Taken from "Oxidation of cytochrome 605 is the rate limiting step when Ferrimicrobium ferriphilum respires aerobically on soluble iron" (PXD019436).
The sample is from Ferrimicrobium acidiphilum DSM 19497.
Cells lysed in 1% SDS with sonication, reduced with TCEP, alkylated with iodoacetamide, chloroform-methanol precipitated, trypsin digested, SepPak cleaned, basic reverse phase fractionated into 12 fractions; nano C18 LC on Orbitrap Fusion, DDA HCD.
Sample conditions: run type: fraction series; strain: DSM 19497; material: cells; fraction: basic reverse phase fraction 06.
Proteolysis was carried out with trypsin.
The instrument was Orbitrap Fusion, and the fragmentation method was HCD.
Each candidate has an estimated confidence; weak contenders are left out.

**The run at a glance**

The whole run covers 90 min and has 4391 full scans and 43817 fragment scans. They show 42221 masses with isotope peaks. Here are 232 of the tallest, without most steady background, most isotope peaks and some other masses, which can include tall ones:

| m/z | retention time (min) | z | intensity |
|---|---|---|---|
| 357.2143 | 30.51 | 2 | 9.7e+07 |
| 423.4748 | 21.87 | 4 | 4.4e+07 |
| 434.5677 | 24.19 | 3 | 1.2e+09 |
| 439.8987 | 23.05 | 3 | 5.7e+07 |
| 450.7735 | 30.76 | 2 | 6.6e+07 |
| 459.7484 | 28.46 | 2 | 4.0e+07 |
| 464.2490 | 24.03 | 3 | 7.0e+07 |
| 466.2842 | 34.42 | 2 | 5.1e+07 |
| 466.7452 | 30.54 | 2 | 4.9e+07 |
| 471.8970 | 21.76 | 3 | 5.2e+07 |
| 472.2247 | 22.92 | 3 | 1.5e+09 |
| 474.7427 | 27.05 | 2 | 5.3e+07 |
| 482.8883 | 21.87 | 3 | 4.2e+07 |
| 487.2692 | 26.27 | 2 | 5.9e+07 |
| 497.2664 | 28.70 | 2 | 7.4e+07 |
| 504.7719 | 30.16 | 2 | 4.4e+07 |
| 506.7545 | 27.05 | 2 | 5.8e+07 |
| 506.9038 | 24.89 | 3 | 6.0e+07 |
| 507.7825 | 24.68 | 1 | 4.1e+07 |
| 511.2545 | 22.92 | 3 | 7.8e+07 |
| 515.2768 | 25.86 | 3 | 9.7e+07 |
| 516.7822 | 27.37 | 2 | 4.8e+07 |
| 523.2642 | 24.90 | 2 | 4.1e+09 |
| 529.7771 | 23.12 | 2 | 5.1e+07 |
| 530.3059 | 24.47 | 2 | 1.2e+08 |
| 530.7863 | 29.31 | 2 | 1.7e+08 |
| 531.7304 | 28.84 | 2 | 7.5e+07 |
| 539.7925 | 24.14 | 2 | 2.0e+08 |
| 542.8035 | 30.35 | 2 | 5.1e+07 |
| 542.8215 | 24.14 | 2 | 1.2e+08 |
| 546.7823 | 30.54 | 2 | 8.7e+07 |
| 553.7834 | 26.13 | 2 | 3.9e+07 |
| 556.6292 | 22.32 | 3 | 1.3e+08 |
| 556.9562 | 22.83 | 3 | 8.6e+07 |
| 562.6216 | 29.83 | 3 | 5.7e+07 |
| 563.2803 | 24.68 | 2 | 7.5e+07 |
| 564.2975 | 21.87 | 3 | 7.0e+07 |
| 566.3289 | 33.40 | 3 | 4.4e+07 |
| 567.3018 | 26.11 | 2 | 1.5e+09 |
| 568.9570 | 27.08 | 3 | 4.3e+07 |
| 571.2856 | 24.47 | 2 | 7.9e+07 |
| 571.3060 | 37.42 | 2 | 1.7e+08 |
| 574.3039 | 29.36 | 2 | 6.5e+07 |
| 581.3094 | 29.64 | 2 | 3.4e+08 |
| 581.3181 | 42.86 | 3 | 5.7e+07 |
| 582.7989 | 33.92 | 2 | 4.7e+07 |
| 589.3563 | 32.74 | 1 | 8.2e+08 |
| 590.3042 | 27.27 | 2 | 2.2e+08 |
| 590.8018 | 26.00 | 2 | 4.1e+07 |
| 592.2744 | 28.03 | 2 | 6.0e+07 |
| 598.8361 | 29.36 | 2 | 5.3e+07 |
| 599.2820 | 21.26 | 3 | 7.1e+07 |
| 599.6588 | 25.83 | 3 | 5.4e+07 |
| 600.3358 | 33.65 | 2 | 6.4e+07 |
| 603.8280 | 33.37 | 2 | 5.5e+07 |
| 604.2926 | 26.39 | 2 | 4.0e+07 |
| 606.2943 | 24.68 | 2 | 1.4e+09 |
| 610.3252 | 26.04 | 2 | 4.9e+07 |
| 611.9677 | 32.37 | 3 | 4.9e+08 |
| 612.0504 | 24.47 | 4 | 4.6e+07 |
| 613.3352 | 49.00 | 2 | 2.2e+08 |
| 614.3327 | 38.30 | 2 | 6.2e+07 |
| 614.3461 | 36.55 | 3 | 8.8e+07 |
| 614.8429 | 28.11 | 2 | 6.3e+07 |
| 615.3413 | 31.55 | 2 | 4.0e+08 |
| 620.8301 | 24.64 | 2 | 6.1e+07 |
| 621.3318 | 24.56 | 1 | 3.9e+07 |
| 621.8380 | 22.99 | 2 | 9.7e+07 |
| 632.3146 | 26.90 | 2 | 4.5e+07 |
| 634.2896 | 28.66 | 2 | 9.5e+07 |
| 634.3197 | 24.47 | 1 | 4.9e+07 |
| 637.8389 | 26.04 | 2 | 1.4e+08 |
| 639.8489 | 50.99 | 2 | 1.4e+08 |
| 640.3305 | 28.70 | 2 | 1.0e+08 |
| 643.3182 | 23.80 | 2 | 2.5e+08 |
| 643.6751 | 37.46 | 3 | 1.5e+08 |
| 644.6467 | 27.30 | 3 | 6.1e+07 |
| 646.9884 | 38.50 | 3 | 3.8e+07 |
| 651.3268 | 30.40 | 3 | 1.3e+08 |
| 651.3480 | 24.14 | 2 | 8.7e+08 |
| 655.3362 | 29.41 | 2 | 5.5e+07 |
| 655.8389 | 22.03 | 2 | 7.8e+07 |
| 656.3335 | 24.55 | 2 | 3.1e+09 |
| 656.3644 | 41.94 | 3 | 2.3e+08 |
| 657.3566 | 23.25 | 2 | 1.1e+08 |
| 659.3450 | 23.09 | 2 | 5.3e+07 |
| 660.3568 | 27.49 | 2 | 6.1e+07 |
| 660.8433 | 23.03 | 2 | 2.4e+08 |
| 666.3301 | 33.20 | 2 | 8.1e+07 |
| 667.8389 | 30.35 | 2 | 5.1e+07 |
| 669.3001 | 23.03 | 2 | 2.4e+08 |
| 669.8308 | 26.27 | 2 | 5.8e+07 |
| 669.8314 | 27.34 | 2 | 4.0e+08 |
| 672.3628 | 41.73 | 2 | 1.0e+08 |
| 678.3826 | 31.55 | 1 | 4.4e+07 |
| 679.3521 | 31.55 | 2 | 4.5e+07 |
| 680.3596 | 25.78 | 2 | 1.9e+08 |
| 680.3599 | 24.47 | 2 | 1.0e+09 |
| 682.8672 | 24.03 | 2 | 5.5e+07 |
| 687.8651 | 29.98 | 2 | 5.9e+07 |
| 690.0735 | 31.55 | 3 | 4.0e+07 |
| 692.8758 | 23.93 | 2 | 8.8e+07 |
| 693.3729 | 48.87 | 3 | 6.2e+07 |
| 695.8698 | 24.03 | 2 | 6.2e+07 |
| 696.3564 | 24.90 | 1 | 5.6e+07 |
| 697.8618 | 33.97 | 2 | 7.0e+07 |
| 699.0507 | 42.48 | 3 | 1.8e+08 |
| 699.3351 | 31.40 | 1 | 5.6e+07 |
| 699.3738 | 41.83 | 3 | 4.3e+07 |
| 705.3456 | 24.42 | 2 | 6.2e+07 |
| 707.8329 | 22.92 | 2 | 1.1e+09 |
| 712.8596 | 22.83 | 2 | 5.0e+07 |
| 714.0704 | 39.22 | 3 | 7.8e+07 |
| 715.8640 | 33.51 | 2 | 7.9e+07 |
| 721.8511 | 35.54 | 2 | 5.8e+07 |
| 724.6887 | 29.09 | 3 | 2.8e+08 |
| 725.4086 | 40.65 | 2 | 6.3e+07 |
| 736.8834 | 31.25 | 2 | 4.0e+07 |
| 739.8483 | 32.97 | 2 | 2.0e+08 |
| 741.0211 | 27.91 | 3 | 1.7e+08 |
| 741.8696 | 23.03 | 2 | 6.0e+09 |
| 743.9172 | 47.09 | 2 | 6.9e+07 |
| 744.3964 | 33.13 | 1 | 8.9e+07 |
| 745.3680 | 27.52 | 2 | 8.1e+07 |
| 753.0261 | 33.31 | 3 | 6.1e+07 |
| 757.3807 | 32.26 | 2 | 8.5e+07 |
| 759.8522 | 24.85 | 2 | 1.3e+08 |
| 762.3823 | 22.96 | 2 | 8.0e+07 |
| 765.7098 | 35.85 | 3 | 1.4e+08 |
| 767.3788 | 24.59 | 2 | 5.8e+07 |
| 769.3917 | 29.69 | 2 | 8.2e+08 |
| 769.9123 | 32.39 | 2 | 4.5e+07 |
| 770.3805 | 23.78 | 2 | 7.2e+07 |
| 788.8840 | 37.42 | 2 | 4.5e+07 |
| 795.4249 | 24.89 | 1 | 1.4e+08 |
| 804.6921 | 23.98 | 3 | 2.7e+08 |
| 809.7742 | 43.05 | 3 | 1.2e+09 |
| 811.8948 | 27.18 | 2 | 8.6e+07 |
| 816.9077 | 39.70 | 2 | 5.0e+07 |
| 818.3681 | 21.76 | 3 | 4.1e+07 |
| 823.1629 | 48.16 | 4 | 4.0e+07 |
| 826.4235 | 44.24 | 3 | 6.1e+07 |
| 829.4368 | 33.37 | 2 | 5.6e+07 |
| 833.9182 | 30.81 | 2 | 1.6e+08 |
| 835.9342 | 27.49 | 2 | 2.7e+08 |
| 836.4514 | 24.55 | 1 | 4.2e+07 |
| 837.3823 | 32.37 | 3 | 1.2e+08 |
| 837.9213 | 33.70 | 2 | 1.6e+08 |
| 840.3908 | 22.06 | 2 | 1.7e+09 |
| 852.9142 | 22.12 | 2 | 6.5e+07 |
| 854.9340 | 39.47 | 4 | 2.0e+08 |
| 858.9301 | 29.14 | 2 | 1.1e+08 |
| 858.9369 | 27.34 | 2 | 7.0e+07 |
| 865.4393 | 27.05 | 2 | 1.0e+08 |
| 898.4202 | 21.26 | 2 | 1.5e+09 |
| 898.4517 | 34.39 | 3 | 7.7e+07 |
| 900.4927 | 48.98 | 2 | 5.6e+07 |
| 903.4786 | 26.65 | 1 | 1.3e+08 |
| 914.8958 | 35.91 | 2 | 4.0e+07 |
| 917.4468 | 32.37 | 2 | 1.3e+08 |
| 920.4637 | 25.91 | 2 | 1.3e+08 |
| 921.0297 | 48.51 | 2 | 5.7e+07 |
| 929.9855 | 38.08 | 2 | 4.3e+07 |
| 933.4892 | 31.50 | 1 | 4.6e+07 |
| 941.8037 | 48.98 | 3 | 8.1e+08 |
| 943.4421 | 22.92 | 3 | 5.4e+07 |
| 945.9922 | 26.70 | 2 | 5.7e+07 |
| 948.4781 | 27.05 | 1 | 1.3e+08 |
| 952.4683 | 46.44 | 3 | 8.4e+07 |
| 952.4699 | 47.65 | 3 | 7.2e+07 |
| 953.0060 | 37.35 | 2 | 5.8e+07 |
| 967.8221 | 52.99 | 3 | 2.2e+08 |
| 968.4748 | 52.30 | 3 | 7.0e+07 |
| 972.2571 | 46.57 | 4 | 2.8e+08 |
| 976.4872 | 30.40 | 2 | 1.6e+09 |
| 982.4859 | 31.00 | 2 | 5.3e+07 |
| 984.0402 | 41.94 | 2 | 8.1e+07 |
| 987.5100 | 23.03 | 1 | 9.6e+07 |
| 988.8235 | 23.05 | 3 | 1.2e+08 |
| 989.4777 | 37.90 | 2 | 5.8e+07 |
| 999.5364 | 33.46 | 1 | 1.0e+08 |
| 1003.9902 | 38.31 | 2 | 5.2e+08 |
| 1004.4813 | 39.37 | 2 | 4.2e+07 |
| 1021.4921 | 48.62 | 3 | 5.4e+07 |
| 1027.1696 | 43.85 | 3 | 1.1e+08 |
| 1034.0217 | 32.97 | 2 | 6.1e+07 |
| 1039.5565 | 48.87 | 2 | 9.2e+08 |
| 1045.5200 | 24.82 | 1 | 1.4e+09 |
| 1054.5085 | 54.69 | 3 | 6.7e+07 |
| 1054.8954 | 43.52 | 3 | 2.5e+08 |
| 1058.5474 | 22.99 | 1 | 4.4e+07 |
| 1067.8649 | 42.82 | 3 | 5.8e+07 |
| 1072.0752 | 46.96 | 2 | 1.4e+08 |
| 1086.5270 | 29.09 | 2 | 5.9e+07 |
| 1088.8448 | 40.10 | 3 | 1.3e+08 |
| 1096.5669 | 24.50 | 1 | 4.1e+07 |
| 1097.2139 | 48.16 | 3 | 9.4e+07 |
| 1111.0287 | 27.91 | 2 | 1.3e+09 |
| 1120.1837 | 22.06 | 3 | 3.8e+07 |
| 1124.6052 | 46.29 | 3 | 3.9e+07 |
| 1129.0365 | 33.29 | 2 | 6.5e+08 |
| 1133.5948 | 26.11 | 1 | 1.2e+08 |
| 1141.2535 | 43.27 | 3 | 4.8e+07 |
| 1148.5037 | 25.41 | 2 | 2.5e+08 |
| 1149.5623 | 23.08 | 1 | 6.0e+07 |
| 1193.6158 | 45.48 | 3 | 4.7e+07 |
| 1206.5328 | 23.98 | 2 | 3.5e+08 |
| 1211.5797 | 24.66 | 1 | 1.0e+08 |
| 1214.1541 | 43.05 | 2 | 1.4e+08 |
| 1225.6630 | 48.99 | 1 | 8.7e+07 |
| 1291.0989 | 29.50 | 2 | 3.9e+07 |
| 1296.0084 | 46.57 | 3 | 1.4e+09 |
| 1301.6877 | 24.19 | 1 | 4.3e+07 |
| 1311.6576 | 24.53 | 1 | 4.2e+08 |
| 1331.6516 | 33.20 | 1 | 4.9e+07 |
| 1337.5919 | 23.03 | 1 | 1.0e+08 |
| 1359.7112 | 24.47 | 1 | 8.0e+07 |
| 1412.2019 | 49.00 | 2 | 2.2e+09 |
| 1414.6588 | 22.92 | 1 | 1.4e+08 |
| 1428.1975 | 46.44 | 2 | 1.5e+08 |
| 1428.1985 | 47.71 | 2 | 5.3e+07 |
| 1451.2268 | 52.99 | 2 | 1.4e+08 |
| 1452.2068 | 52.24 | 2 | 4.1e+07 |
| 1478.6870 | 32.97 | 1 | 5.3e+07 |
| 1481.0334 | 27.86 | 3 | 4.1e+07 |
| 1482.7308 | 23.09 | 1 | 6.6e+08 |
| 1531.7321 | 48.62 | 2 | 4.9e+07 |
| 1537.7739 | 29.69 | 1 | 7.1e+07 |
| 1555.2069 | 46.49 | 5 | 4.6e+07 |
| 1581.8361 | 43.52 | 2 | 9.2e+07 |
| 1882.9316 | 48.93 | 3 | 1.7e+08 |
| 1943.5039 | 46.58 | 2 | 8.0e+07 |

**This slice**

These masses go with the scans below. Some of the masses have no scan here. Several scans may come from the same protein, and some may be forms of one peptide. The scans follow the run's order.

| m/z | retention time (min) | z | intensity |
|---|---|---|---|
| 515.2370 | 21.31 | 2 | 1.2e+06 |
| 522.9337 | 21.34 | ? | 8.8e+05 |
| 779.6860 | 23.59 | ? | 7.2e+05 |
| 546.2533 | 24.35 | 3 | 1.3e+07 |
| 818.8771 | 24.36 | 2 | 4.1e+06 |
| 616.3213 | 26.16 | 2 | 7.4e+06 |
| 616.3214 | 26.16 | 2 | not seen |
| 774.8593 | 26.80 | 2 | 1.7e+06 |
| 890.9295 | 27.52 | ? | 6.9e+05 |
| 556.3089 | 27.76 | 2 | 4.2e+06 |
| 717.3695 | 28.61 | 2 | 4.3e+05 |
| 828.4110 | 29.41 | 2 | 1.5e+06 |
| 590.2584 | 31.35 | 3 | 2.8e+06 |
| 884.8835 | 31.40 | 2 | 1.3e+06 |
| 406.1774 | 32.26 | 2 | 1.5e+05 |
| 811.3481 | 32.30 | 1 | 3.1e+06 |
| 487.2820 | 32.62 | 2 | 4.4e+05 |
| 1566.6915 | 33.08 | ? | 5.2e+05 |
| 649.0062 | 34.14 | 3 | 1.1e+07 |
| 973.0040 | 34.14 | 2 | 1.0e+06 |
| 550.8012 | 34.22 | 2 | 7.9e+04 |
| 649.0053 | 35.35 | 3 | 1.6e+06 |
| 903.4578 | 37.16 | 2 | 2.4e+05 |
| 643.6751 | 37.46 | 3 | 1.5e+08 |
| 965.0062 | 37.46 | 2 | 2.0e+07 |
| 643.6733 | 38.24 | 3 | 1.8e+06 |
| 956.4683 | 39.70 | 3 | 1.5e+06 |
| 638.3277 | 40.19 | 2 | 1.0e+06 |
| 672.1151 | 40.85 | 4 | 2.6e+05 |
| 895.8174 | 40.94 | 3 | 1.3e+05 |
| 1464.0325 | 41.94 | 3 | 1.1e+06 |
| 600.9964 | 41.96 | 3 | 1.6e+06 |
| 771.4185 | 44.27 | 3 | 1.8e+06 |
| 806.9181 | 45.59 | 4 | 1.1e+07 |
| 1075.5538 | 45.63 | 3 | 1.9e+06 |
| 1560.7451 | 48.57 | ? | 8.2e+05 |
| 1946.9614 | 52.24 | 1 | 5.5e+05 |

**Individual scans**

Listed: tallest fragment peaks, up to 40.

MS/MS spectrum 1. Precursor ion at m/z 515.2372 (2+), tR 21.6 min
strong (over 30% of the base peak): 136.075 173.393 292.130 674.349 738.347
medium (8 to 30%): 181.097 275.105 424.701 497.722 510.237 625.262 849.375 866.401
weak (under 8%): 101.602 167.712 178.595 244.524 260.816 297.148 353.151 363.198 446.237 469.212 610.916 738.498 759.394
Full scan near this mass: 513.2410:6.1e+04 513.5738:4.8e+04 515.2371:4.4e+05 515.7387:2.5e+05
Proposed peptide: YQLDM(+15.99)STR
ID confidence: 99%
Other possibilities: n/a
Protein: Uncharacterized protein (FEAC_18960, A0A0D8FVY4)
Assignments: 136.075 -> Imm-Y | 275.105 -> b2-17 | 292.130 -> b2 | 363.198 -> y3 | 424.701 -> y7-18(2+) | 446.237 -> y4-64 | 510.237 -> y4 | 625.262 -> y5 | 674.349 -> y6-64 | 738.347 -> y6 | 849.375 -> y7-17 | 866.401 -> y7

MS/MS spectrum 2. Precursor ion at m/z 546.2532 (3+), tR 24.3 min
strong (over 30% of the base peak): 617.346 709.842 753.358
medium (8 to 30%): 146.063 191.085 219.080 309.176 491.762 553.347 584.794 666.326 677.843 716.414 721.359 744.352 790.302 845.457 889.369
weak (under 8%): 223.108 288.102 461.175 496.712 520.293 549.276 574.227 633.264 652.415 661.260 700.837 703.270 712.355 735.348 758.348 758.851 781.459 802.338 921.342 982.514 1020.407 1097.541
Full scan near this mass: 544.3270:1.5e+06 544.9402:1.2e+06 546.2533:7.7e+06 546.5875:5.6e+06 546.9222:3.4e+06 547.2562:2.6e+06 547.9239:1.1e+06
Proposed peptide: MSSYADHEVPVM(+15.99)VR
ID confidence: 99%
Other possibilities: n/a
Protein: L-lysine--8-amino-7-oxononanoate transaminase (bioK1, A0A0D8FYE0)
Assignments: 191.085 -> a2 | 219.080 -> b2 | 288.102 -> b3-18 | 309.176 -> y5(2+) | 461.175 -> b8(2+) | 491.762 -> y8(2+) | 520.293 -> y4 | 549.276 -> y9(2+) | 553.347 -> y5-64 | 584.794 -> y10(2+) | 617.346 -> y5 | 652.415 -> y6-64 | 666.326 -> y11(2+) | 677.843 -> y12-64(2+) | 700.837 -> y12-18(2+) | 709.842 -> y12(2+) | 716.414 -> y6 | 721.359 -> y13-64(2+) | 744.352 -> y13-18(2+) | 753.358 -> y13(2+) | 781.459 -> y7-64 | 845.457 -> y7 | 921.342 -> b8 | 982.514 -> y8 | 1020.407 -> b9 | 1097.541 -> y9

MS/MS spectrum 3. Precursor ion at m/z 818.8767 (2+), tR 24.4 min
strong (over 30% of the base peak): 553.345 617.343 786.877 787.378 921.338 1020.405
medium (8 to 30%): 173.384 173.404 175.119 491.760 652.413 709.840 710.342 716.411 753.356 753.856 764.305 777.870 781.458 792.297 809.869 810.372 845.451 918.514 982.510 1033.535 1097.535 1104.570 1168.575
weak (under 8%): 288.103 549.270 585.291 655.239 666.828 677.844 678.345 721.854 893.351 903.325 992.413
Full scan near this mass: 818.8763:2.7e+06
The same neutral mass as scan 2, at another charge and at about the same time. Shared peaks include that scan's y6, y7, y8, y8(2+), y9, y9(2+), y12(2+) and y13(2+).
Proposed peptide: MSSYADHEVPVM(+15.99)VR
ID confidence: 99%
Other possibilities: n/a
Protein: L-lysine--8-amino-7-oxononanoate transaminase (bioK1, A0A0D8FYE0)
Assignments: 175.119 -> y1 | 288.103 -> b3-18 | 491.760 -> y8(2+) | 549.270 -> y9(2+) | 553.345 -> y5-64 | 617.343 -> y5 | 652.413 -> y6-64 | 655.239 -> b6 | 677.844 -> y12-64(2+) | 678.345 -> y12-64(2+) M+1 | 709.840 -> y12(2+) | 710.342 -> y12(2+) M+1 | 716.411 -> y6 | 753.356 -> y13(2+) | 753.856 -> y13(2+) M+1 | 764.305 -> a7 | 781.458 -> y7-64 | 786.877 -> precursor-64(2+) | 787.378 -> precursor-64(2+) M+1 | 792.297 -> b7 | 809.869 -> precursor-18(2+) | 810.372 -> precursor-18(2+) M+1 | 845.451 -> y7 | 903.325 -> b8-18 | 918.514 -> y8-64 | 921.338 -> b8 | 982.510 -> y8 | 992.413 -> a9 | 1020.405 -> b9 | 1033.535 -> y9-64 | 1097.535 -> y9 | 1104.570 -> y10-64 | 1168.575 -> y10

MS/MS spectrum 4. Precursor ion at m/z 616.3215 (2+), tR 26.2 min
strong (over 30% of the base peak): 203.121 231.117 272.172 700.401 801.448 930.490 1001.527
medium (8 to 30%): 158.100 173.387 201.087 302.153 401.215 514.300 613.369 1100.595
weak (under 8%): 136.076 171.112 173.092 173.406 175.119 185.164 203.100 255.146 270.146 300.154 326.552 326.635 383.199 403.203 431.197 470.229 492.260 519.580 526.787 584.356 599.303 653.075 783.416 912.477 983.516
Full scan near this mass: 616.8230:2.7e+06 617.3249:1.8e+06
Proposed peptide: MVAETSVIEPR
ID confidence: 99%
Other possibilities: n/a
Protein: NADH-quinone oxidoreductase subunit J (nuoJ, A0A0D8FWL4)
Assignments: 171.112 -> int VA | 173.092 -> int AE-28 | 175.119 -> y1 | 201.087 -> int AE | 203.121 -> a2 | 231.117 -> b2 | 255.146 -> y2-17 | 272.172 -> y2 | 300.154 -> int VAE | 302.153 -> b3 | 401.215 -> y3 | 403.203 -> a4 | 431.197 -> b4 | 492.260 -> y9-18(2+) | 514.300 -> y4 | 613.369 -> y5 | 700.401 -> y6 | 801.448 -> y7 | 912.477 -> y8-18 | 930.490 -> y8 | 983.516 -> y9-18 | 1001.527 -> y9 | 1100.595 -> y10

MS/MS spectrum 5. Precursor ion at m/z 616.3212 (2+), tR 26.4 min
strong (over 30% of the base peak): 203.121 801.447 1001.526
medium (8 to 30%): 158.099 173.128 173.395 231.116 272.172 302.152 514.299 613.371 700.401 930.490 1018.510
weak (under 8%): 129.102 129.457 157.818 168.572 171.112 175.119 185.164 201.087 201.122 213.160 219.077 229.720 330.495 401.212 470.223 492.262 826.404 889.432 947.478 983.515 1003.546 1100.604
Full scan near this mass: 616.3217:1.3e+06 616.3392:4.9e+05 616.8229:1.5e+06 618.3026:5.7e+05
The same precursor as scan 4 and at about the same time. Recurring here: scan 4's y3, y4, y5, y6, y7, y8, y9 and y10.
Proposed peptide: MVAETSVIEPR
ID confidence: 99%
Other possibilities: n/a
Protein: NADH-quinone oxidoreductase subunit J (nuoJ, A0A0D8FWL4)
Assignments: 171.112 -> int VA | 175.119 -> y1 | 185.164 -> int VI-28 | 201.087 -> int AE | 203.121 -> a2 | 213.160 -> int VI | 231.116 -> b2 | 272.172 -> y2 | 302.152 -> b3 | 401.212 -> y3 | 492.262 -> y9-18(2+) | 514.299 -> y4 | 613.371 -> y5 | 700.401 -> y6 | 801.447 -> y7 | 930.490 -> y8 | 983.515 -> y9-18 | 1001.526 -> y9 | 1100.604 -> y10

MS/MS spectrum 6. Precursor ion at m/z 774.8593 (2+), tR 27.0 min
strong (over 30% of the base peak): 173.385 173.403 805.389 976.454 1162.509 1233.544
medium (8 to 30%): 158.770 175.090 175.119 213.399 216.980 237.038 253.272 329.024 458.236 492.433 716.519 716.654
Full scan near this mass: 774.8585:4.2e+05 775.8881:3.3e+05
Proposed peptide: MALADAGNPSYPADR
ID confidence: 90%
Other possibilities: n/a
Protein: 3-oxoacyl-[acyl-carrier-protein] synthase 2 (fabF2, A0A0D8FRM2)
Assignments: 175.090 -> a2 | 175.119 -> y1 | 458.236 -> y4 | 805.389 -> y7 | 976.454 -> y9 | 1162.509 -> y11 | 1233.544 -> y12

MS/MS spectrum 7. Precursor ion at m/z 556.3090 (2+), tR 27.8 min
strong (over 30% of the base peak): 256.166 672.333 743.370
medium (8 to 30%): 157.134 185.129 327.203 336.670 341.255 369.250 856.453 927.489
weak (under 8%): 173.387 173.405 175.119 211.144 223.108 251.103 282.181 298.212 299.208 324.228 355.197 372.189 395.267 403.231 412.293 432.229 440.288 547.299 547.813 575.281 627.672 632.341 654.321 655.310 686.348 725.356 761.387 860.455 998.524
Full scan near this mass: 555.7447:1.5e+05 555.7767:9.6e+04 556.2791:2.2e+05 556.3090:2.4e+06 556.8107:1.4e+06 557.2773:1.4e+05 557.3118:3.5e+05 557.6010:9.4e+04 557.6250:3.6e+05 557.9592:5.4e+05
Proposed peptide: LAAIAPGDIN(+0.98)R
ID confidence: 98%
Other possibilities: n/a
Protein: L-lysine--8-amino-7-oxononanoate transaminase (bioK1, A0A0D8FYE0)
Assignments: 157.134 -> a2 | 175.119 -> y1 | 185.129 -> b2 | 256.166 -> b3 | 282.181 -> int IAP | 327.203 -> int AAIA | 336.670 -> y6(2+) | 341.255 -> a4 | 369.250 -> b4 | 372.189 -> y7(2+) | 403.231 -> y3 | 412.293 -> a5 | 440.288 -> b5 | 547.299 -> precursor-18(2+) | 575.281 -> y5 | 654.321 -> y6-18 | 655.310 -> y6-17 | 672.333 -> y6 | 725.356 -> y7-18 | 743.370 -> y7 | 856.453 -> y8 | 927.489 -> y9 | 998.524 -> y10

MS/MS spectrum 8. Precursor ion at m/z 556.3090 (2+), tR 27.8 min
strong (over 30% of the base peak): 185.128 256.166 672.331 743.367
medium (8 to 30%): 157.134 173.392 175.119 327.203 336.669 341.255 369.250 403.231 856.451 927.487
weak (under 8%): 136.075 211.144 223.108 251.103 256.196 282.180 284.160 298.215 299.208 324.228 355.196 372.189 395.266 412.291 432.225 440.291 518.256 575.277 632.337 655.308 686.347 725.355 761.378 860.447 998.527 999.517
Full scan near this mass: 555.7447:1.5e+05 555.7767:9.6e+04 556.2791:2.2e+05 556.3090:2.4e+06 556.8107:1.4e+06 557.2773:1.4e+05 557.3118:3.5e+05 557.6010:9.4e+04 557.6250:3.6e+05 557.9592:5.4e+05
Same precursor as scan 7 and at about the same time. The peaks in common include scan 7's y5, y6, y6(2+), y7, y7(2+), y8, y9 and y10.
Proposed peptide: LAAIAPGDIN(+0.98)R
ID confidence: 95%
Other possibilities: n/a
Protein: L-lysine--8-amino-7-oxononanoate transaminase (bioK1, A0A0D8FYE0)
Assignments: 157.134 -> a2 | 175.119 -> y1 | 185.128 -> b2 | 256.166 -> b3 | 282.180 -> int IAP | 327.203 -> int AAIA | 336.669 -> y6(2+) | 341.255 -> a4 | 369.250 -> b4 | 372.189 -> y7(2+) | 403.231 -> y3 | 412.291 -> a5 | 440.291 -> b5 | 518.256 -> y4 | 575.277 -> y5 | 655.308 -> y6-17 | 672.331 -> y6 | 725.355 -> y7-18 | 743.367 -> y7 | 856.451 -> y8 | 927.487 -> y9 | 998.527 -> y10

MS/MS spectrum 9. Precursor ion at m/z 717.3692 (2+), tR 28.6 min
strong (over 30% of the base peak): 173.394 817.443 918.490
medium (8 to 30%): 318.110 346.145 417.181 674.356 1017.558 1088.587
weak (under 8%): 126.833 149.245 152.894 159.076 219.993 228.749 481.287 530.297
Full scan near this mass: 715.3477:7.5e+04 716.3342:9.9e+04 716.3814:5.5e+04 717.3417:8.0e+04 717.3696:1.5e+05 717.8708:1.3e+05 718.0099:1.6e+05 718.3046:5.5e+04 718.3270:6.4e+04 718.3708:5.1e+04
Proposed peptide: VDMAVTGGAEAAITK
ID confidence: 90%
Other possibilities: n/a
Protein: 3-oxoacyl-[acyl-carrier-protein] synthase 2 (fabF2, A0A0D8FRM2)
Assignments: 159.076 -> int TG | 318.110 -> int DMA | 346.145 -> b3 | 417.181 -> b4 | 817.443 -> y9 | 918.490 -> y10 | 1017.558 -> y11 | 1088.587 -> y12

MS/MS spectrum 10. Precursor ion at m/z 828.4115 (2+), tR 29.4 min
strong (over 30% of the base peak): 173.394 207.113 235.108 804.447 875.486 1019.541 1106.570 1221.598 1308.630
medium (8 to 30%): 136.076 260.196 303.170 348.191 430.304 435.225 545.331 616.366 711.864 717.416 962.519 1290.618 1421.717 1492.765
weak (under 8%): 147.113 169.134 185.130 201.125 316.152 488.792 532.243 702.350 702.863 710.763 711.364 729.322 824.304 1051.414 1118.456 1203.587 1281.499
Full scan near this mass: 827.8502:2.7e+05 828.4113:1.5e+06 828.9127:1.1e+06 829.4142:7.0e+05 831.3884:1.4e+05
Proposed peptide: YALSDSGSASTADAVLK
ID confidence: 99%
Other possibilities: n/a
Protein: Nickel-binding periplasmic protein (nikA, A0A0D8FT76)
Assignments: 136.076 -> Imm-Y | 147.113 -> y1 | 185.130 -> int AL | 201.125 -> int LS | 207.113 -> a2 | 235.108 -> b2 | 260.196 -> y2 | 316.152 -> int LSD | 348.191 -> b3 | 430.304 -> y4 | 435.225 -> b4 | 532.243 -> b5-18 | 545.331 -> y5 | 616.366 -> y6 | 702.350 -> y15-18(2+) | 711.364 -> y15(2+) | 711.864 -> y15(2+) M+1 | 717.416 -> y7 | 804.447 -> y8 | 875.486 -> y9 | 962.519 -> y10 | 1019.541 -> y11 | 1106.570 -> y12 | 1203.587 -> y13-18 | 1221.598 -> y13 | 1290.618 -> y14-18 | 1308.630 -> y14 | 1421.717 -> y15 | 1492.765 -> y16

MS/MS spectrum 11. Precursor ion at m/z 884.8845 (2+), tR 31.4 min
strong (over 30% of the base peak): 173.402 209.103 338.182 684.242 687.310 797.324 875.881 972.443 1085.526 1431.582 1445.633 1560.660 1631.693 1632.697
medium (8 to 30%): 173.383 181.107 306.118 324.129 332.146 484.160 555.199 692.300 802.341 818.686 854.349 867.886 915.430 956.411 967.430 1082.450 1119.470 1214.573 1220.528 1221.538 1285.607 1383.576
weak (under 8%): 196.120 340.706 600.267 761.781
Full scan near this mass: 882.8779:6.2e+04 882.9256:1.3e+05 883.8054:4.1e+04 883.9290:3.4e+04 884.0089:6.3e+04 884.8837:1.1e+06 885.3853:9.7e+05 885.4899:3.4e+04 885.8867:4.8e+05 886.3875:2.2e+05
Proposed peptide: HADC(+57.02)AELGIDSFDYR
ID confidence: 99%
Other possibilities: n/a
Protein: Bifunctional protein FolD (folD, A0A0D8FVW3)
Assignments: 181.107 -> a2 | 209.103 -> b2 | 306.118 -> b3-18 | 324.129 -> b3 | 338.182 -> y2 | 484.160 -> b4 | 555.199 -> b5 | 684.242 -> b6 | 687.310 -> y5 | 797.324 -> b7 | 802.341 -> y6 | 854.349 -> b8 | 875.881 -> precursor-18(2+) | 915.430 -> y7 | 967.430 -> b9 | 972.443 -> y8 | 1082.450 -> b10 | 1085.526 -> y9 | 1214.573 -> y10 | 1285.607 -> y11 | 1431.582 -> b13 | 1445.633 -> y12 | 1560.660 -> y13 | 1631.693 -> y14 | 1632.697 -> y14 M+1

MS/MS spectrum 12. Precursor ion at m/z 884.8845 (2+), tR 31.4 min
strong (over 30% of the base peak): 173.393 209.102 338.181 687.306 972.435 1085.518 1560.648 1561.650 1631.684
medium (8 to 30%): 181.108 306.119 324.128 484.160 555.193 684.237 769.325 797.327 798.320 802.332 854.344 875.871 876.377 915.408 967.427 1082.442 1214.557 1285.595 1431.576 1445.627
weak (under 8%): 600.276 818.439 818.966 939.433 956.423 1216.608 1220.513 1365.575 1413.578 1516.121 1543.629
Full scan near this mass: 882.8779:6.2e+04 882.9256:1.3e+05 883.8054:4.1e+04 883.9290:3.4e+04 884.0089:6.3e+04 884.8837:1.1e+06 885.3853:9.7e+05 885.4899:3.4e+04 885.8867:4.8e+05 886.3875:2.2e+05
Same precursor as scan 11 and at about the same time. The peaks in common include scan 11's y6, y8, y9, y10, y11, y12, y13 and y14.
Proposed peptide: HADC(+57.02)AELGIDSFDYR
ID confidence: 99%
Other possibilities: n/a
Protein: Bifunctional protein FolD (folD, A0A0D8FVW3)
Assignments: 181.108 -> a2 | 209.102 -> b2 | 306.119 -> b3-18 | 324.128 -> b3 | 338.181 -> y2 | 484.160 -> b4 | 555.193 -> b5 | 600.276 -> y4 | 684.237 -> b6 | 687.306 -> y5 | 769.325 -> a7 | 797.327 -> b7 | 802.332 -> y6 | 854.344 -> b8 | 875.871 -> precursor-18(2+) | 876.377 -> precursor-17(2+) | 915.408 -> y7 | 939.433 -> a9 | 967.427 -> b9 | 972.435 -> y8 | 1082.442 -> b10 | 1085.518 -> y9 | 1214.557 -> y10 | 1285.595 -> y11 | 1413.578 -> b13-18 | 1431.576 -> b13 | 1445.627 -> y12 | 1543.629 -> y13-17 | 1560.648 -> y13 | 1561.650 -> y13 M+1 | 1631.684 -> y14

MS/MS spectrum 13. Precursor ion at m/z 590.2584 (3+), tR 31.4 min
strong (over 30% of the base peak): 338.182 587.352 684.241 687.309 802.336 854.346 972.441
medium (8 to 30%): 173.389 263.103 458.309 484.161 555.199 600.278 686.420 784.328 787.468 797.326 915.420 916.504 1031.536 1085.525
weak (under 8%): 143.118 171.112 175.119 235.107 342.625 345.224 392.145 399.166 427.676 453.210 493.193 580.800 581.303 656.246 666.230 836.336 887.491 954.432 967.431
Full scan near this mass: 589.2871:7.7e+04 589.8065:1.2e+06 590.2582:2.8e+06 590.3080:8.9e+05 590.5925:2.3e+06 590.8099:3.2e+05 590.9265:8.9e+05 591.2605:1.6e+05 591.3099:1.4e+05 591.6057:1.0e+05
The same neutral mass as scan 11, in a different charge state and at about the same time. The peaks in common include that scan's b8, b9, y2, y5, y6, y7, y8 and y9.
Proposed peptide: HADC(+57.02)AELGIDSFDYR
ID confidence: 99%
Other possibilities: n/a
Protein: Bifunctional protein FolD (folD, A0A0D8FVW3)
Assignments: 143.118 -> int LG-28 | 171.112 -> int LG | 175.119 -> y1 | 235.107 -> int SF | 338.182 -> y2 | 342.625 -> b6(2+) | 399.166 -> b7(2+) | 427.676 -> b8(2+) | 453.210 -> y3 | 484.161 -> b4 | 555.199 -> b5 | 600.278 -> y4 | 656.246 -> a6 | 666.230 -> b6-18 | 684.241 -> b6 | 687.309 -> y5 | 784.328 -> y6-18 | 797.326 -> b7 | 802.336 -> y6 | 836.336 -> b8-18 | 854.346 -> b8 | 915.420 -> y7 | 954.432 -> y8-18 | 967.431 -> b9 | 972.441 -> y8 | 1085.525 -> y9
Probably mixed in: FDETVELAVR (2+, m/z 589.81): 263.103 -> b2 | 345.224 -> y3 | 392.145 -> b3 | 458.309 -> y4 | 493.193 -> b4 | 587.352 -> y5 | 686.420 -> y6 | 787.468 -> y7 | 916.504 -> y8 | 1031.536 -> y9

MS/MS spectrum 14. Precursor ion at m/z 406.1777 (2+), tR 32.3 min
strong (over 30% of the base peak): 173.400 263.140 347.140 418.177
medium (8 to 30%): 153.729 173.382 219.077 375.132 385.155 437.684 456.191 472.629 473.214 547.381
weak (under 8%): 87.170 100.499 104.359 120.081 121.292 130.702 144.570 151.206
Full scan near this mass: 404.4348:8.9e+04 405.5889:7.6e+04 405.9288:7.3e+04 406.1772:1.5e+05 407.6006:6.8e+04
Proposed peptide: AQM(+15.99)AMPF
ID confidence: 90%
Other possibilities: n/a
Protein: Uncharacterized protein (FEAC_18960, A0A0D8FVY4)
Assignments: 120.081 -> Imm-F | 263.140 -> y2 | 347.140 -> b3 | 418.177 -> b4

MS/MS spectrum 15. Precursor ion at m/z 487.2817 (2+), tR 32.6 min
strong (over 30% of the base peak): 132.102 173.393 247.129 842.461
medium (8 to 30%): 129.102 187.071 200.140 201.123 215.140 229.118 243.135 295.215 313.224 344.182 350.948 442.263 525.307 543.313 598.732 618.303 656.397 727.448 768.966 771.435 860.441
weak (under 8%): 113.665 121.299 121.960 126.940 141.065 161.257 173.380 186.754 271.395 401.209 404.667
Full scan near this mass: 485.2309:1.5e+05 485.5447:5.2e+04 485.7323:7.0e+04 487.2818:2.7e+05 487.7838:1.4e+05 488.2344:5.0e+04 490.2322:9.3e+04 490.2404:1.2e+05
Proposed peptide: AKLETLADL
ID confidence: 99%
Other possibilities: n/a
Protein: L-lysine--8-amino-7-oxononanoate transaminase (bioK1, A0A0D8FYE0)
Assignments: 132.102 -> y1 | 187.071 -> int AD | 200.140 -> b2 | 215.140 -> int TL | 229.118 -> y2-18 | 243.135 -> int LE | 247.129 -> y2 | 295.215 -> b3-18 | 313.224 -> b3 | 344.182 -> int LET | 442.263 -> b4 | 525.307 -> b5-18 | 543.313 -> b5 | 656.397 -> b6 | 842.461 -> b8

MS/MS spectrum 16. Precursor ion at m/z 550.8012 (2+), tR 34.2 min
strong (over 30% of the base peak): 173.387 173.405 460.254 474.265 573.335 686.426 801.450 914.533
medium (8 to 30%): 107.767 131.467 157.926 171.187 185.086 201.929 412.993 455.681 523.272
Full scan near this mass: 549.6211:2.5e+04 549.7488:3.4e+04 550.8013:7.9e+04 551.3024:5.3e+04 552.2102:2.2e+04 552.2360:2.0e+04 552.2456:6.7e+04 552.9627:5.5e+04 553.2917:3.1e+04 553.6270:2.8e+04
Proposed peptide: ADLDIVGEIR
ID confidence: 99%
Other possibilities: n/a
Protein: L-lysine--8-amino-7-oxononanoate transaminase (bioK1, A0A0D8FYE0)
Assignments: 474.265 -> y4 | 573.335 -> y5 | 686.426 -> y6 | 801.450 -> y7 | 914.533 -> y8

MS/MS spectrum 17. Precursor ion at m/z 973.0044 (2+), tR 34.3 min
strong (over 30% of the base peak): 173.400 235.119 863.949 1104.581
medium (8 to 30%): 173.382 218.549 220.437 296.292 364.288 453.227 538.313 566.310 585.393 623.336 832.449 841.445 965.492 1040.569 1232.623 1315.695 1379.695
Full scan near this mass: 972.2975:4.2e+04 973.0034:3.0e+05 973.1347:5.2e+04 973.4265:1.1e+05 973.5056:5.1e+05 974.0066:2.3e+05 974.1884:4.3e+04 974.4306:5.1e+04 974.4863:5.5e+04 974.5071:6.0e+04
Proposed peptide: AFPHIFQPLSAM(+15.99)NSQIK
ID confidence: 90%
Other possibilities: n/a
Protein: Uncharacterized protein (FEAC_18960, A0A0D8FVY4)
Assignments: 453.227 -> b4 | 538.313 -> a5 | 566.310 -> b5 | 623.336 -> int PHIFQ | 841.445 -> b7 | 863.949 -> y15(2+) | 1040.569 -> y10-64 | 1104.581 -> y10 | 1232.623 -> y11 | 1315.695 -> y12-64 | 1379.695 -> y12

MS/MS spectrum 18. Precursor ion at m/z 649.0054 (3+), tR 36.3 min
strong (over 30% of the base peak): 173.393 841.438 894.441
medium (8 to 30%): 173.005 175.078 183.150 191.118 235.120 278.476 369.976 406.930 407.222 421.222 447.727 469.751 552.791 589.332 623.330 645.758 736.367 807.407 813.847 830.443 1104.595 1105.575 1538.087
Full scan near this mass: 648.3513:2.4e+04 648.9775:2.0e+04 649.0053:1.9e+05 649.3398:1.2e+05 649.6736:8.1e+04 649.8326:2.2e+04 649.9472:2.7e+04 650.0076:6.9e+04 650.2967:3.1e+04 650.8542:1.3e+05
Proposed peptide: AFPHIFQPLSAM(+15.99)NSQIK
ID confidence: 90%
Other possibilities: n/a
Protein: Uncharacterized protein (FEAC_18960, A0A0D8FVY4)
Assignments: 191.118 -> a2 | 235.120 -> int PH | 421.222 -> b7(2+) | 447.727 -> y8(2+) | 469.751 -> b8(2+) | 552.791 -> y10(2+) | 589.332 -> y5 | 623.330 -> int PHIFQ | 736.367 -> y6 | 807.407 -> y7 | 830.443 -> y8-64 | 841.438 -> b7 | 894.441 -> y8

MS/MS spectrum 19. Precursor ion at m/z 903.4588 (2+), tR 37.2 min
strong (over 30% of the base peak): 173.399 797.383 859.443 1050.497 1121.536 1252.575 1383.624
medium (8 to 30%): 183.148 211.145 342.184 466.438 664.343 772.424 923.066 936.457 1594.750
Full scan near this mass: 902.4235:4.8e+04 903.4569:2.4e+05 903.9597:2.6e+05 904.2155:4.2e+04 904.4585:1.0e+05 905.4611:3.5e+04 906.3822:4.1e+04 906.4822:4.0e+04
Proposed peptide: LVPLMMANSNAASISMR
ID confidence: 90%
Other possibilities: n/a
Protein: 3-oxoacyl-[acyl-carrier-protein] synthase 2 (fabF2, A0A0D8FRM2)
Assignments: 183.148 -> int PL-28 | 211.145 -> int PL | 342.184 -> int PLM | 664.343 -> y6 | 797.383 -> y15(2+) | 936.457 -> y9 | 1050.497 -> y10 | 1121.536 -> y11 | 1252.575 -> y12 | 1383.624 -> y13

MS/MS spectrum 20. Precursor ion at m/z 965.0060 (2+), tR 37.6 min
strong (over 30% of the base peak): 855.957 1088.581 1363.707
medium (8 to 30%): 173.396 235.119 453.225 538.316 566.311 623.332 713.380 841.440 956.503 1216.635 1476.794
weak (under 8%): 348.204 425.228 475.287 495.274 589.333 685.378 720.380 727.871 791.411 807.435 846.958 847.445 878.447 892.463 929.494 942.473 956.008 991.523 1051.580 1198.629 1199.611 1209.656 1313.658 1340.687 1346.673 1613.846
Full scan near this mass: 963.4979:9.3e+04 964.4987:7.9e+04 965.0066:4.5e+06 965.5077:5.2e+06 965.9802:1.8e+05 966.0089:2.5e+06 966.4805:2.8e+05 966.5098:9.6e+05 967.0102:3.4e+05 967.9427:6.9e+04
Against scan 17, this peptide measures about 16.00 Da lighter. Shared peaks include that scan's b4, b5 and b7. Shifted by that mass, divided by the ion's charge: scan 17's y10 to 1088.581, y11 to 1216.635, y12 to 1363.707, y15(2+) to 855.957.
Proposed peptide: AFPHIFQPLSAMNSQIK
ID confidence: 99%
Other possibilities: n/a
Protein: Uncharacterized protein (FEAC_18960, A0A0D8FVY4)
Assignments: 235.119 -> int PH | 348.204 -> int PHI | 425.228 -> a4 | 453.225 -> b4 | 475.287 -> y4 | 495.274 -> int FPHI | 538.316 -> a5 | 566.311 -> b5 | 589.333 -> y5 | 623.332 -> int PHIFQ | 713.380 -> b6 | 720.380 -> y6 | 727.871 -> b13(2+) | 791.411 -> y7 | 807.435 -> y14(2+) | 841.440 -> b7 | 846.958 -> y15-18(2+) | 847.445 -> y15-17(2+) | 855.957 -> y15(2+) | 878.447 -> y8 | 929.494 -> y16(2+) | 956.008 -> precursor-18(2+) | 956.503 -> precursor-17(2+) | 991.523 -> y9 | 1051.580 -> b9 | 1088.581 -> y10 | 1198.629 -> y11-18 | 1199.611 -> y11-17 | 1209.656 -> b11 | 1216.635 -> y11 | 1340.687 -> b12 | 1346.673 -> y12-17 | 1363.707 -> y12 | 1476.794 -> y13 | 1613.846 -> y14

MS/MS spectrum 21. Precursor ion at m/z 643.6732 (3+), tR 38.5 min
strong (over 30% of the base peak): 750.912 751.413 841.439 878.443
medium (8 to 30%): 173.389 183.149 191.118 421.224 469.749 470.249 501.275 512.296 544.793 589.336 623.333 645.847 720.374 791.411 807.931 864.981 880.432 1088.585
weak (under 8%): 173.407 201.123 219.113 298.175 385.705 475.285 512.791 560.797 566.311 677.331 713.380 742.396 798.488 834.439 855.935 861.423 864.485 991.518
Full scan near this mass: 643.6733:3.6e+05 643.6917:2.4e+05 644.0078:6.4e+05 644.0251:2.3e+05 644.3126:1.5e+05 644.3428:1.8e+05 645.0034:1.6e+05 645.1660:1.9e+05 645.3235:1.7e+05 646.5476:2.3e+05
Same neutral mass as scan 20, in a different charge state. Shared peaks include scan 20's b6, b7, y4, y5, y6, y7, y8 and y10.
Proposed peptide: AFPHIFQPLSAMNSQIK
ID confidence: 99%
Other possibilities: n/a
Protein: Uncharacterized protein (FEAC_18960, A0A0D8FVY4)
Assignments: 191.118 -> a2 | 201.123 -> int LS | 219.113 -> b2 | 298.175 -> int PLS | 421.224 -> b7(2+) | 469.749 -> b8(2+) | 470.249 -> b8(2+) M+1 | 475.285 -> y4 | 544.793 -> y10(2+) | 560.797 -> b10-18(2+) | 566.311 -> b5 | 589.336 -> y5 | 623.333 -> int PHIFQ | 713.380 -> b6 | 720.374 -> y6 | 791.411 -> y7 | 841.439 -> b7 | 861.423 -> y8-17 | 878.443 -> y8 | 1088.585 -> y10

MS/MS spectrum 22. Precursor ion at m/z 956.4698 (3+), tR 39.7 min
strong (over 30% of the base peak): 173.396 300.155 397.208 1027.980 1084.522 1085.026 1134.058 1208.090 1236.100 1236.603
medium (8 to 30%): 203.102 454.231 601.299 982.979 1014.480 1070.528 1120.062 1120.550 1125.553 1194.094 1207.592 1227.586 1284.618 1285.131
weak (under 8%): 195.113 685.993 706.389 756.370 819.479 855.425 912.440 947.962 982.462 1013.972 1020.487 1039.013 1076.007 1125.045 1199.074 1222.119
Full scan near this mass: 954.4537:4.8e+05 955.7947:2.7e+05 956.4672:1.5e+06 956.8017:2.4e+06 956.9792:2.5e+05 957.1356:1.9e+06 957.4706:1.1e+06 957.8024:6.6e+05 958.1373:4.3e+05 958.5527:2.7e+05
Proposed peptide: PLSTGHILSNSFGFGGHNAC(+57.02)IVFGPPPS
ID confidence: 90%
Other possibilities: n/a
Protein: 3-oxoacyl-[acyl-carrier-protein] synthase 2 (fabF2, A0A0D8FRM2)
Assignments: 195.113 -> int PP | 203.102 -> y2 | 300.155 -> y3 | 397.208 -> y4 | 454.231 -> y5 | 601.299 -> y6 | 706.389 -> b7 | 819.479 -> b8 | 855.425 -> b17(2+) | 912.440 -> b18(2+) | 947.962 -> b19(2+) | 1027.980 -> b20(2+) | 1076.007 -> b21-17(2+) | 1084.522 -> b21(2+) | 1085.026 -> b21(2+) M+1 | 1125.045 -> b22-18(2+) | 1125.553 -> b22-17(2+) | 1134.058 -> b22(2+) | 1199.074 -> b23-17(2+) | 1207.592 -> b23(2+) | 1208.090 -> b23(2+) M+1 | 1227.586 -> b24-17(2+) | 1236.100 -> b24(2+) | 1236.603 -> b24(2+) M+1 | 1284.618 -> b25(2+) | 1285.131 -> b25(2+) M+1

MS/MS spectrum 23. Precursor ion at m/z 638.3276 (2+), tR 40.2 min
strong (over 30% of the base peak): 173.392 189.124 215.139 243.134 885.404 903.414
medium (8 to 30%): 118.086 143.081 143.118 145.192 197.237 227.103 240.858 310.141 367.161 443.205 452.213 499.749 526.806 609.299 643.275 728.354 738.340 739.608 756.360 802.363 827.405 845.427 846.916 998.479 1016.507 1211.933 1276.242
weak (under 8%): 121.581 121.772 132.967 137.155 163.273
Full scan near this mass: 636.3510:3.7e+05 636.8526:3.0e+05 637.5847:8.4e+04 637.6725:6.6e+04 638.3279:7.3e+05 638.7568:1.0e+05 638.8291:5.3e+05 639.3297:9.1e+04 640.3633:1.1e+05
Proposed peptide: IEFEGPETIAAV
ID confidence: 99%
Other possibilities: n/a
Protein: L-lysine--8-amino-7-oxononanoate transaminase (bioK1, A0A0D8FYE0)
Assignments: 118.086 -> y1 | 143.081 -> int AA | 189.124 -> y2 | 215.139 -> a2 | 227.103 -> int PE | 243.134 -> b2 | 802.363 -> b7 | 885.404 -> b8-18 | 903.414 -> b8 | 998.479 -> b9-18 | 1016.507 -> b9

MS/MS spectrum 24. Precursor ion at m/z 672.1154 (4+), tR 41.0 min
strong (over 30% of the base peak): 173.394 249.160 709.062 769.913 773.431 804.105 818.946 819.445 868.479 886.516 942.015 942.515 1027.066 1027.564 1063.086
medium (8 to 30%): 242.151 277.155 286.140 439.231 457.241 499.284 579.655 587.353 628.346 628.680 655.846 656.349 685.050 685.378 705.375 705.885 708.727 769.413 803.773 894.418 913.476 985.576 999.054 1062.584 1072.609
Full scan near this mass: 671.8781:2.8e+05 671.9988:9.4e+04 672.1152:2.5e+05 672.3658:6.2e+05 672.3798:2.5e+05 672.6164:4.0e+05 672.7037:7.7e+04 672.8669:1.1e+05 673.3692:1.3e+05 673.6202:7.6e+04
Proposed peptide: YLDGLAGLFVVQVGHGRTELAEAAAK
ID confidence: 90%
Other possibilities: n/a
Protein: L-lysine--8-amino-7-oxononanoate transaminase (bioK1, A0A0D8FYE0)
Assignments: 242.151 -> int GLA | 249.160 -> a2 | 277.155 -> b2 | 286.140 -> int LDG | 628.346 -> y18(3+) | 628.680 -> b18(3+) | 655.846 -> y13(2+) | 656.349 -> y13(2+) M+1 | 685.050 -> y20(3+) | 685.378 -> y20(3+) M+1 | 705.375 -> y14(2+) | 708.727 -> y21(3+) | 709.062 -> y21(3+) M+1 | 769.413 -> y15(2+) | 769.913 -> y15(2+) M+1 | 803.773 -> y24(3+) | 818.946 -> y16(2+) | 819.445 -> y16(2+) M+1 | 868.479 -> y17(2+) | 942.015 -> y18(2+) | 942.515 -> b18(2+) | 1027.066 -> y20(2+) | 1027.564 -> y20(2+) M+1 | 1062.584 -> y21(2+)

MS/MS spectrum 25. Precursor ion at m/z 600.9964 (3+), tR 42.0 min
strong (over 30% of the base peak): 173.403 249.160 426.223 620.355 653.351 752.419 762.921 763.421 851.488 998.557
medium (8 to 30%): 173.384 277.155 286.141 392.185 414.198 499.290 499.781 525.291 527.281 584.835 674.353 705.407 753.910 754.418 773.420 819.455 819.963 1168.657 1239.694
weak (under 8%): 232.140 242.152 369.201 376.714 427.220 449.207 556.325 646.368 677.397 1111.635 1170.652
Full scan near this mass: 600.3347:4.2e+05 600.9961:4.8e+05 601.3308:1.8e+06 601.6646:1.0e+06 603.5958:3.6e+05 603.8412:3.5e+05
Against scan 24, this peptide measures about 884.47 Da lighter. Shared peaks include scan 24's b2. Shifted by that mass, divided by the ion's charge: that scan's y16(2+) to 376.714 (y7(2+) here), y18(2+) to 499.781 (y9(2+) here), y20(2+) to 584.835 (y11(2+) here), y21(2+) to 620.355 (y12(2+) here).
Proposed peptide: YLDGLAGLFVVQVGHGR
ID confidence: 99%
Other possibilities: n/a
Protein: L-lysine--8-amino-7-oxononanoate transaminase (bioK1, A0A0D8FYE0)
Assignments: 232.140 -> y2 | 242.152 -> int GLA | 249.160 -> a2 | 277.155 -> b2 | 286.141 -> int LDG | 369.201 -> y3 | 376.714 -> y7(2+) | 392.185 -> b3 | 426.223 -> y4 | 449.207 -> b4 | 499.781 -> y9(2+) | 525.291 -> y5 | 556.325 -> y10(2+) | 584.835 -> y11(2+) | 620.355 -> y12(2+) | 653.351 -> y6 | 705.407 -> y14(2+) | 752.419 -> y7 | 753.910 -> y15-18(2+) | 754.418 -> y15-18(2+) M+1 | 762.921 -> y15(2+) | 763.421 -> y15(2+) M+1 | 819.455 -> y16(2+) | 819.963 -> y16(2+) M+1 | 851.488 -> y8 | 998.557 -> y9 | 1111.635 -> y10 | 1168.657 -> y11 | 1239.694 -> y12

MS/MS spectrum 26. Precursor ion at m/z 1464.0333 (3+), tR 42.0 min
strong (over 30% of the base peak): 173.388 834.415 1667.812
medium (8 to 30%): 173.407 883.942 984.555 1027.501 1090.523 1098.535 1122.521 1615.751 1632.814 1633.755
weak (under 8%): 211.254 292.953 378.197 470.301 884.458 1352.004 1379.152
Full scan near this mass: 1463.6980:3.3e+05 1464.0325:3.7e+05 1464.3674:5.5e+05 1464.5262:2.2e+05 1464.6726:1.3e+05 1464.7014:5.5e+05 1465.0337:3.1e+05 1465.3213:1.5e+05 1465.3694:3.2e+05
Proposed peptide: VYWVLN(+0.98)GYTTSANYPYAQSANTSAVPSGSQLANANYNYIR
ID confidence: 40%
Other possibilities: VYWVLNGYTTSANYPYAQSANTSAVPSGSQLANANYNYIR at M+1 [10%]; VYWVLNGYTTSAN(+0.98)YPYAQSANTSAVPSGSQLANANYNYIR [5%]
Protein: Uncharacterized protein (FEAC_18960, A0A0D8FVY4), if the peptide is right
Assignments (first sequence): 834.415 -> y15(2+) | 883.942 -> y16(2+) | 1027.501 -> y8 | 1098.535 -> y9 | 1379.152 -> y26(2+) | 1615.751 -> b14-18 | 1633.755 -> b14 | 1667.812 -> y15

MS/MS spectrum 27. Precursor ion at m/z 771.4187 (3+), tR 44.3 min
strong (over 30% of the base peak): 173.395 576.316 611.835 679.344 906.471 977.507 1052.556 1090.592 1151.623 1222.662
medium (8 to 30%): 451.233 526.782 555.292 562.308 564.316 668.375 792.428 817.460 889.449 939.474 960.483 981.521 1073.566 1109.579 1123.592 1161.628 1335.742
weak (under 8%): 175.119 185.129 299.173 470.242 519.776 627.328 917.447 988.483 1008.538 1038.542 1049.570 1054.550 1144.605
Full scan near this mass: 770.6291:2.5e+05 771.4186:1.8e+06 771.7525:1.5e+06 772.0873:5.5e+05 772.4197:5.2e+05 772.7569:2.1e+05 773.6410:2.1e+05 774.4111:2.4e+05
Proposed peptide: ITFAGHPVSAAVALANLDIFER
ID confidence: 99%
Other possibilities: n/a
Protein: L-lysine--8-amino-7-oxononanoate transaminase (bioK1, A0A0D8FYE0)
Assignments: 175.119 -> y1 | 185.129 -> int AL | 299.173 -> int LAN | 451.233 -> y3 | 526.782 -> b11(2+) | 564.316 -> y4 | 576.316 -> b12(2+) | 611.835 -> b13(2+) | 627.328 -> b6 | 668.375 -> b14(2+) | 679.344 -> y5 | 792.428 -> y6 | 817.460 -> b17(2+) | 889.449 -> y7-17 | 906.471 -> y7 | 960.483 -> y8-17 | 977.507 -> y8 | 981.521 -> b10 | 1049.570 -> y20(2+) | 1052.556 -> b11 | 1073.566 -> y9-17 | 1090.592 -> y9 | 1144.605 -> y10-17 | 1151.623 -> b12 | 1161.628 -> y10 | 1222.662 -> b13 | 1335.742 -> b14

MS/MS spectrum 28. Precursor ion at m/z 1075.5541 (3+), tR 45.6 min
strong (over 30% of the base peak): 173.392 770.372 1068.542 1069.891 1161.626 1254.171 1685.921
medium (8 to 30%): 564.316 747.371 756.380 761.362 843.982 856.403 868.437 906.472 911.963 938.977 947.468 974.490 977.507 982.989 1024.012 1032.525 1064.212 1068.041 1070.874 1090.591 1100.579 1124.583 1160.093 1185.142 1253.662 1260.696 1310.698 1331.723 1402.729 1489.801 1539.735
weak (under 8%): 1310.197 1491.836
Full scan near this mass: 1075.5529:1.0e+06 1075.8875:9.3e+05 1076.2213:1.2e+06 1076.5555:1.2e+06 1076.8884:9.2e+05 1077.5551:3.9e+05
Relative to scan 27, this peptide measures about 912.41 Da heavier. Recurring here: scan 27's y4, y7, y8, y9 and y10. Moved by the same mass, divided by the ion's charge: scan 27's b6 to 1539.735 (b14 here), b11(2+) to 982.989 (b19(2+) here), b12(2+) to 1032.525 (b20(2+) here), b13(2+) to 1068.041 (b21(2+) here), b14(2+) to 1124.583 (b22(2+) here).
Proposed peptide: EQNSFLHGITFAGHPVSAAVALANLDIFER
ID confidence: 90%
Other possibilities: n/a
Protein: L-lysine--8-amino-7-oxononanoate transaminase (bioK1, A0A0D8FYE0)
Assignments: 564.316 -> y4 | 761.362 -> b14-18(2+) | 770.372 -> b14(2+) | 856.403 -> b7 | 868.437 -> b16(2+) | 906.472 -> y7 | 911.963 -> b17(2+) | 947.468 -> b18(2+) | 977.507 -> y8 | 982.989 -> b19(2+) | 1024.012 -> b20-17(2+) | 1032.525 -> b20(2+) | 1068.041 -> b21(2+) | 1068.542 -> b21(2+) M+1 | 1069.891 -> precursor-17(3+) | 1090.591 -> y9 | 1124.583 -> b22(2+) | 1160.093 -> b23(2+) | 1161.626 -> y10 | 1185.142 -> y23(2+) | 1253.662 -> y24(2+) | 1254.171 -> y24(2+) M+1 | 1260.696 -> y11 | 1310.197 -> y25(2+) | 1310.698 -> y25(2+) M+1 | 1331.723 -> y12 | 1489.801 -> y14 | 1539.735 -> b14 | 1685.921 -> y16

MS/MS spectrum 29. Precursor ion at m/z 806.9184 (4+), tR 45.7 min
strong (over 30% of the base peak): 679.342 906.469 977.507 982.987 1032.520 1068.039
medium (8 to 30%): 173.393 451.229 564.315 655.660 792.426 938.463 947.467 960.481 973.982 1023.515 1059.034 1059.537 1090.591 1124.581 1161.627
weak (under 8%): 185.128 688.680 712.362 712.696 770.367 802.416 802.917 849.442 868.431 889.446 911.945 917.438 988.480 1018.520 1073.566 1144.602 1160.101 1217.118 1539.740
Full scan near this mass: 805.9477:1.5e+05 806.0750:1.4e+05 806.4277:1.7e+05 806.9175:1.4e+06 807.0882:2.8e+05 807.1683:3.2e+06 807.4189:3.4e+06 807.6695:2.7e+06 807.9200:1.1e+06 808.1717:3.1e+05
The same neutral mass as scan 28, at another charge and at about the same time. Shared peaks include that scan's b21(2+), b22(2+), b23(2+), y4, y7, y8, y9 and y10.
Proposed peptide: EQNSFLHGITFAGHPVSAAVALANLDIFER
ID confidence: 90%
Other possibilities: n/a
Protein: L-lysine--8-amino-7-oxononanoate transaminase (bioK1, A0A0D8FYE0)
Assignments: 185.128 -> int AL | 451.229 -> y3 | 564.315 -> y4 | 655.660 -> b19(3+) | 679.342 -> y5 | 688.680 -> b20(3+) | 712.362 -> b21(3+) | 712.696 -> b21(3+) M+1 | 770.367 -> b14(2+) | 792.426 -> y6 | 802.416 -> precursor-18(4+) | 849.442 -> b25(3+) | 868.431 -> b16(2+) | 889.446 -> y7-17 | 906.469 -> y7 | 911.945 -> b17(2+) | 938.463 -> b18-18(2+) | 947.467 -> b18(2+) | 960.481 -> y8-17 | 973.982 -> b19-18(2+) | 977.507 -> y8 | 982.987 -> b19(2+) | 1023.515 -> b20-18(2+) | 1032.520 -> b20(2+) | 1059.034 -> b21-18(2+) | 1059.537 -> b21-18(2+) M+1 | 1068.039 -> b21(2+) | 1073.566 -> y9-17 | 1090.591 -> y9 | 1124.581 -> b22(2+) | 1144.602 -> y10-17 | 1160.101 -> b23(2+) | 1161.627 -> y10 | 1217.118 -> b24(2+) | 1539.740 -> b14

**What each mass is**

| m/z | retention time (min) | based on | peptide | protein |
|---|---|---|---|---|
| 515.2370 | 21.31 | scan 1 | YQLDM(+15.99)STR | Uncharacterized protein (A0A0D8FVY4) |
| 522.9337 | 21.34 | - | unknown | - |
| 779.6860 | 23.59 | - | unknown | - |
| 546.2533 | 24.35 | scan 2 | MSSYADHEVPVM(+15.99)VR | bioK1 |
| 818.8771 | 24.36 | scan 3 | MSSYADHEVPVM(+15.99)VR | bioK1 |
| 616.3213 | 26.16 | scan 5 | MVAETSVIEPR | nuoJ |
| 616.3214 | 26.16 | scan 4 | MVAETSVIEPR | nuoJ |
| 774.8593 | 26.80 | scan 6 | MALADAGNPSYPADR | fabF2 |
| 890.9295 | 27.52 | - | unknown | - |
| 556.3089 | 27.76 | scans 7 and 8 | LAAIAPGDIN(+0.98)R | bioK1 |
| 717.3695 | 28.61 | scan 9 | VDMAVTGGAEAAITK | fabF2 |
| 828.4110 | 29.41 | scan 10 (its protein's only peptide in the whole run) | YALSDSGSASTADAVLK | nikA (rests on one peptide) |
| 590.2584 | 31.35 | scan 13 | HADC(+57.02)AELGIDSFDYR | folD |
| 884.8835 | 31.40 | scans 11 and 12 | HADC(+57.02)AELGIDSFDYR | folD |
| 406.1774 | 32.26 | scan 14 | AQM(+15.99)AMPF | Uncharacterized protein (A0A0D8FVY4) |
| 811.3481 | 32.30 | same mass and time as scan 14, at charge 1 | AQM(+15.99)AMPF | Uncharacterized protein (A0A0D8FVY4) |
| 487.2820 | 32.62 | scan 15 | AKLETLADL | bioK1 |
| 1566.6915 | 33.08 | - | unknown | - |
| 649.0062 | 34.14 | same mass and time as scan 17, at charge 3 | AFPHIFQPLSAM(+15.99)NSQIK | Uncharacterized protein (A0A0D8FVY4) |
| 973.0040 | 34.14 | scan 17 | AFPHIFQPLSAM(+15.99)NSQIK | Uncharacterized protein (A0A0D8FVY4) |
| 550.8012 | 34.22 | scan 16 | ADLDIVGEIR | bioK1 |
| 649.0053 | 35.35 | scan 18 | AFPHIFQPLSAM(+15.99)NSQIK | Uncharacterized protein (A0A0D8FVY4) |
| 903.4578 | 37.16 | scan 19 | LVPLMMANSNAASISMR | fabF2 |
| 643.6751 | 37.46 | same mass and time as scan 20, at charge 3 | AFPHIFQPLSAMNSQIK | Uncharacterized protein (A0A0D8FVY4) |
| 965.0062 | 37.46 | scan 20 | AFPHIFQPLSAMNSQIK | Uncharacterized protein (A0A0D8FVY4) |
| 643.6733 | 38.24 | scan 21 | AFPHIFQPLSAMNSQIK | Uncharacterized protein (A0A0D8FVY4) |
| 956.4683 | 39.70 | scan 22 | PLSTGHILSNSFGFGGHNAC(+57.02)IVFGPPPS | fabF2 |
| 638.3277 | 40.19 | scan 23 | IEFEGPETIAAV | bioK1 |
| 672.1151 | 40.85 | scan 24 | YLDGLAGLFVVQVGHGRTELAEAAAK | bioK1 |
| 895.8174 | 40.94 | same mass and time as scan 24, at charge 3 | YLDGLAGLFVVQVGHGRTELAEAAAK | bioK1 |
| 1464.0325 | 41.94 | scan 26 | VYWVLN(+0.98)GYTTSANYPYAQSANTSAVPSGSQLANANYNYIR (only a guess) | Uncharacterized protein (A0A0D8FVY4), if the peptide is right |
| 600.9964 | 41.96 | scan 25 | YLDGLAGLFVVQVGHGR | bioK1 |
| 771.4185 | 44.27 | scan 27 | ITFAGHPVSAAVALANLDIFER | bioK1 |
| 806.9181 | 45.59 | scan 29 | EQNSFLHGITFAGHPVSAAVALANLDIFER | bioK1 |
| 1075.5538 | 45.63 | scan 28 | EQNSFLHGITFAGHPVSAAVALANLDIFER | bioK1 |
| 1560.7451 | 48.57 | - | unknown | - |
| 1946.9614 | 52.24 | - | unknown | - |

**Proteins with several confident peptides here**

- Scans 1, 14, 17, 18, 20 and 21: 3 peptides of Uncharacterized protein (FEAC_18960, A0A0D8FVY4). These scans cover residues 233-240, 554-560 and 647-663 of its 954 residues. Scan 26 may belong here too.
- Scans 2, 3, 7, 8, 15, 16, 23, 24, 25, 27, 28 and 29: 9 peptides of L-lysine--8-amino-7-oxononanoate transaminase (bioK1, A0A0D8FYE0). These scans cover residues 21-34, 48-73, 98-108, 207-218, 308-337 and 353-368 of its 453 residues.
- Scans 6, 9, 19 and 22: 4 peptides of 3-oxoacyl-[acyl-carrier-protein] synthase 2 (fabF2, A0A0D8FRM2). These scans cover residues 79-93, 127-143, 176-190 and 373-400 of its 400 residues.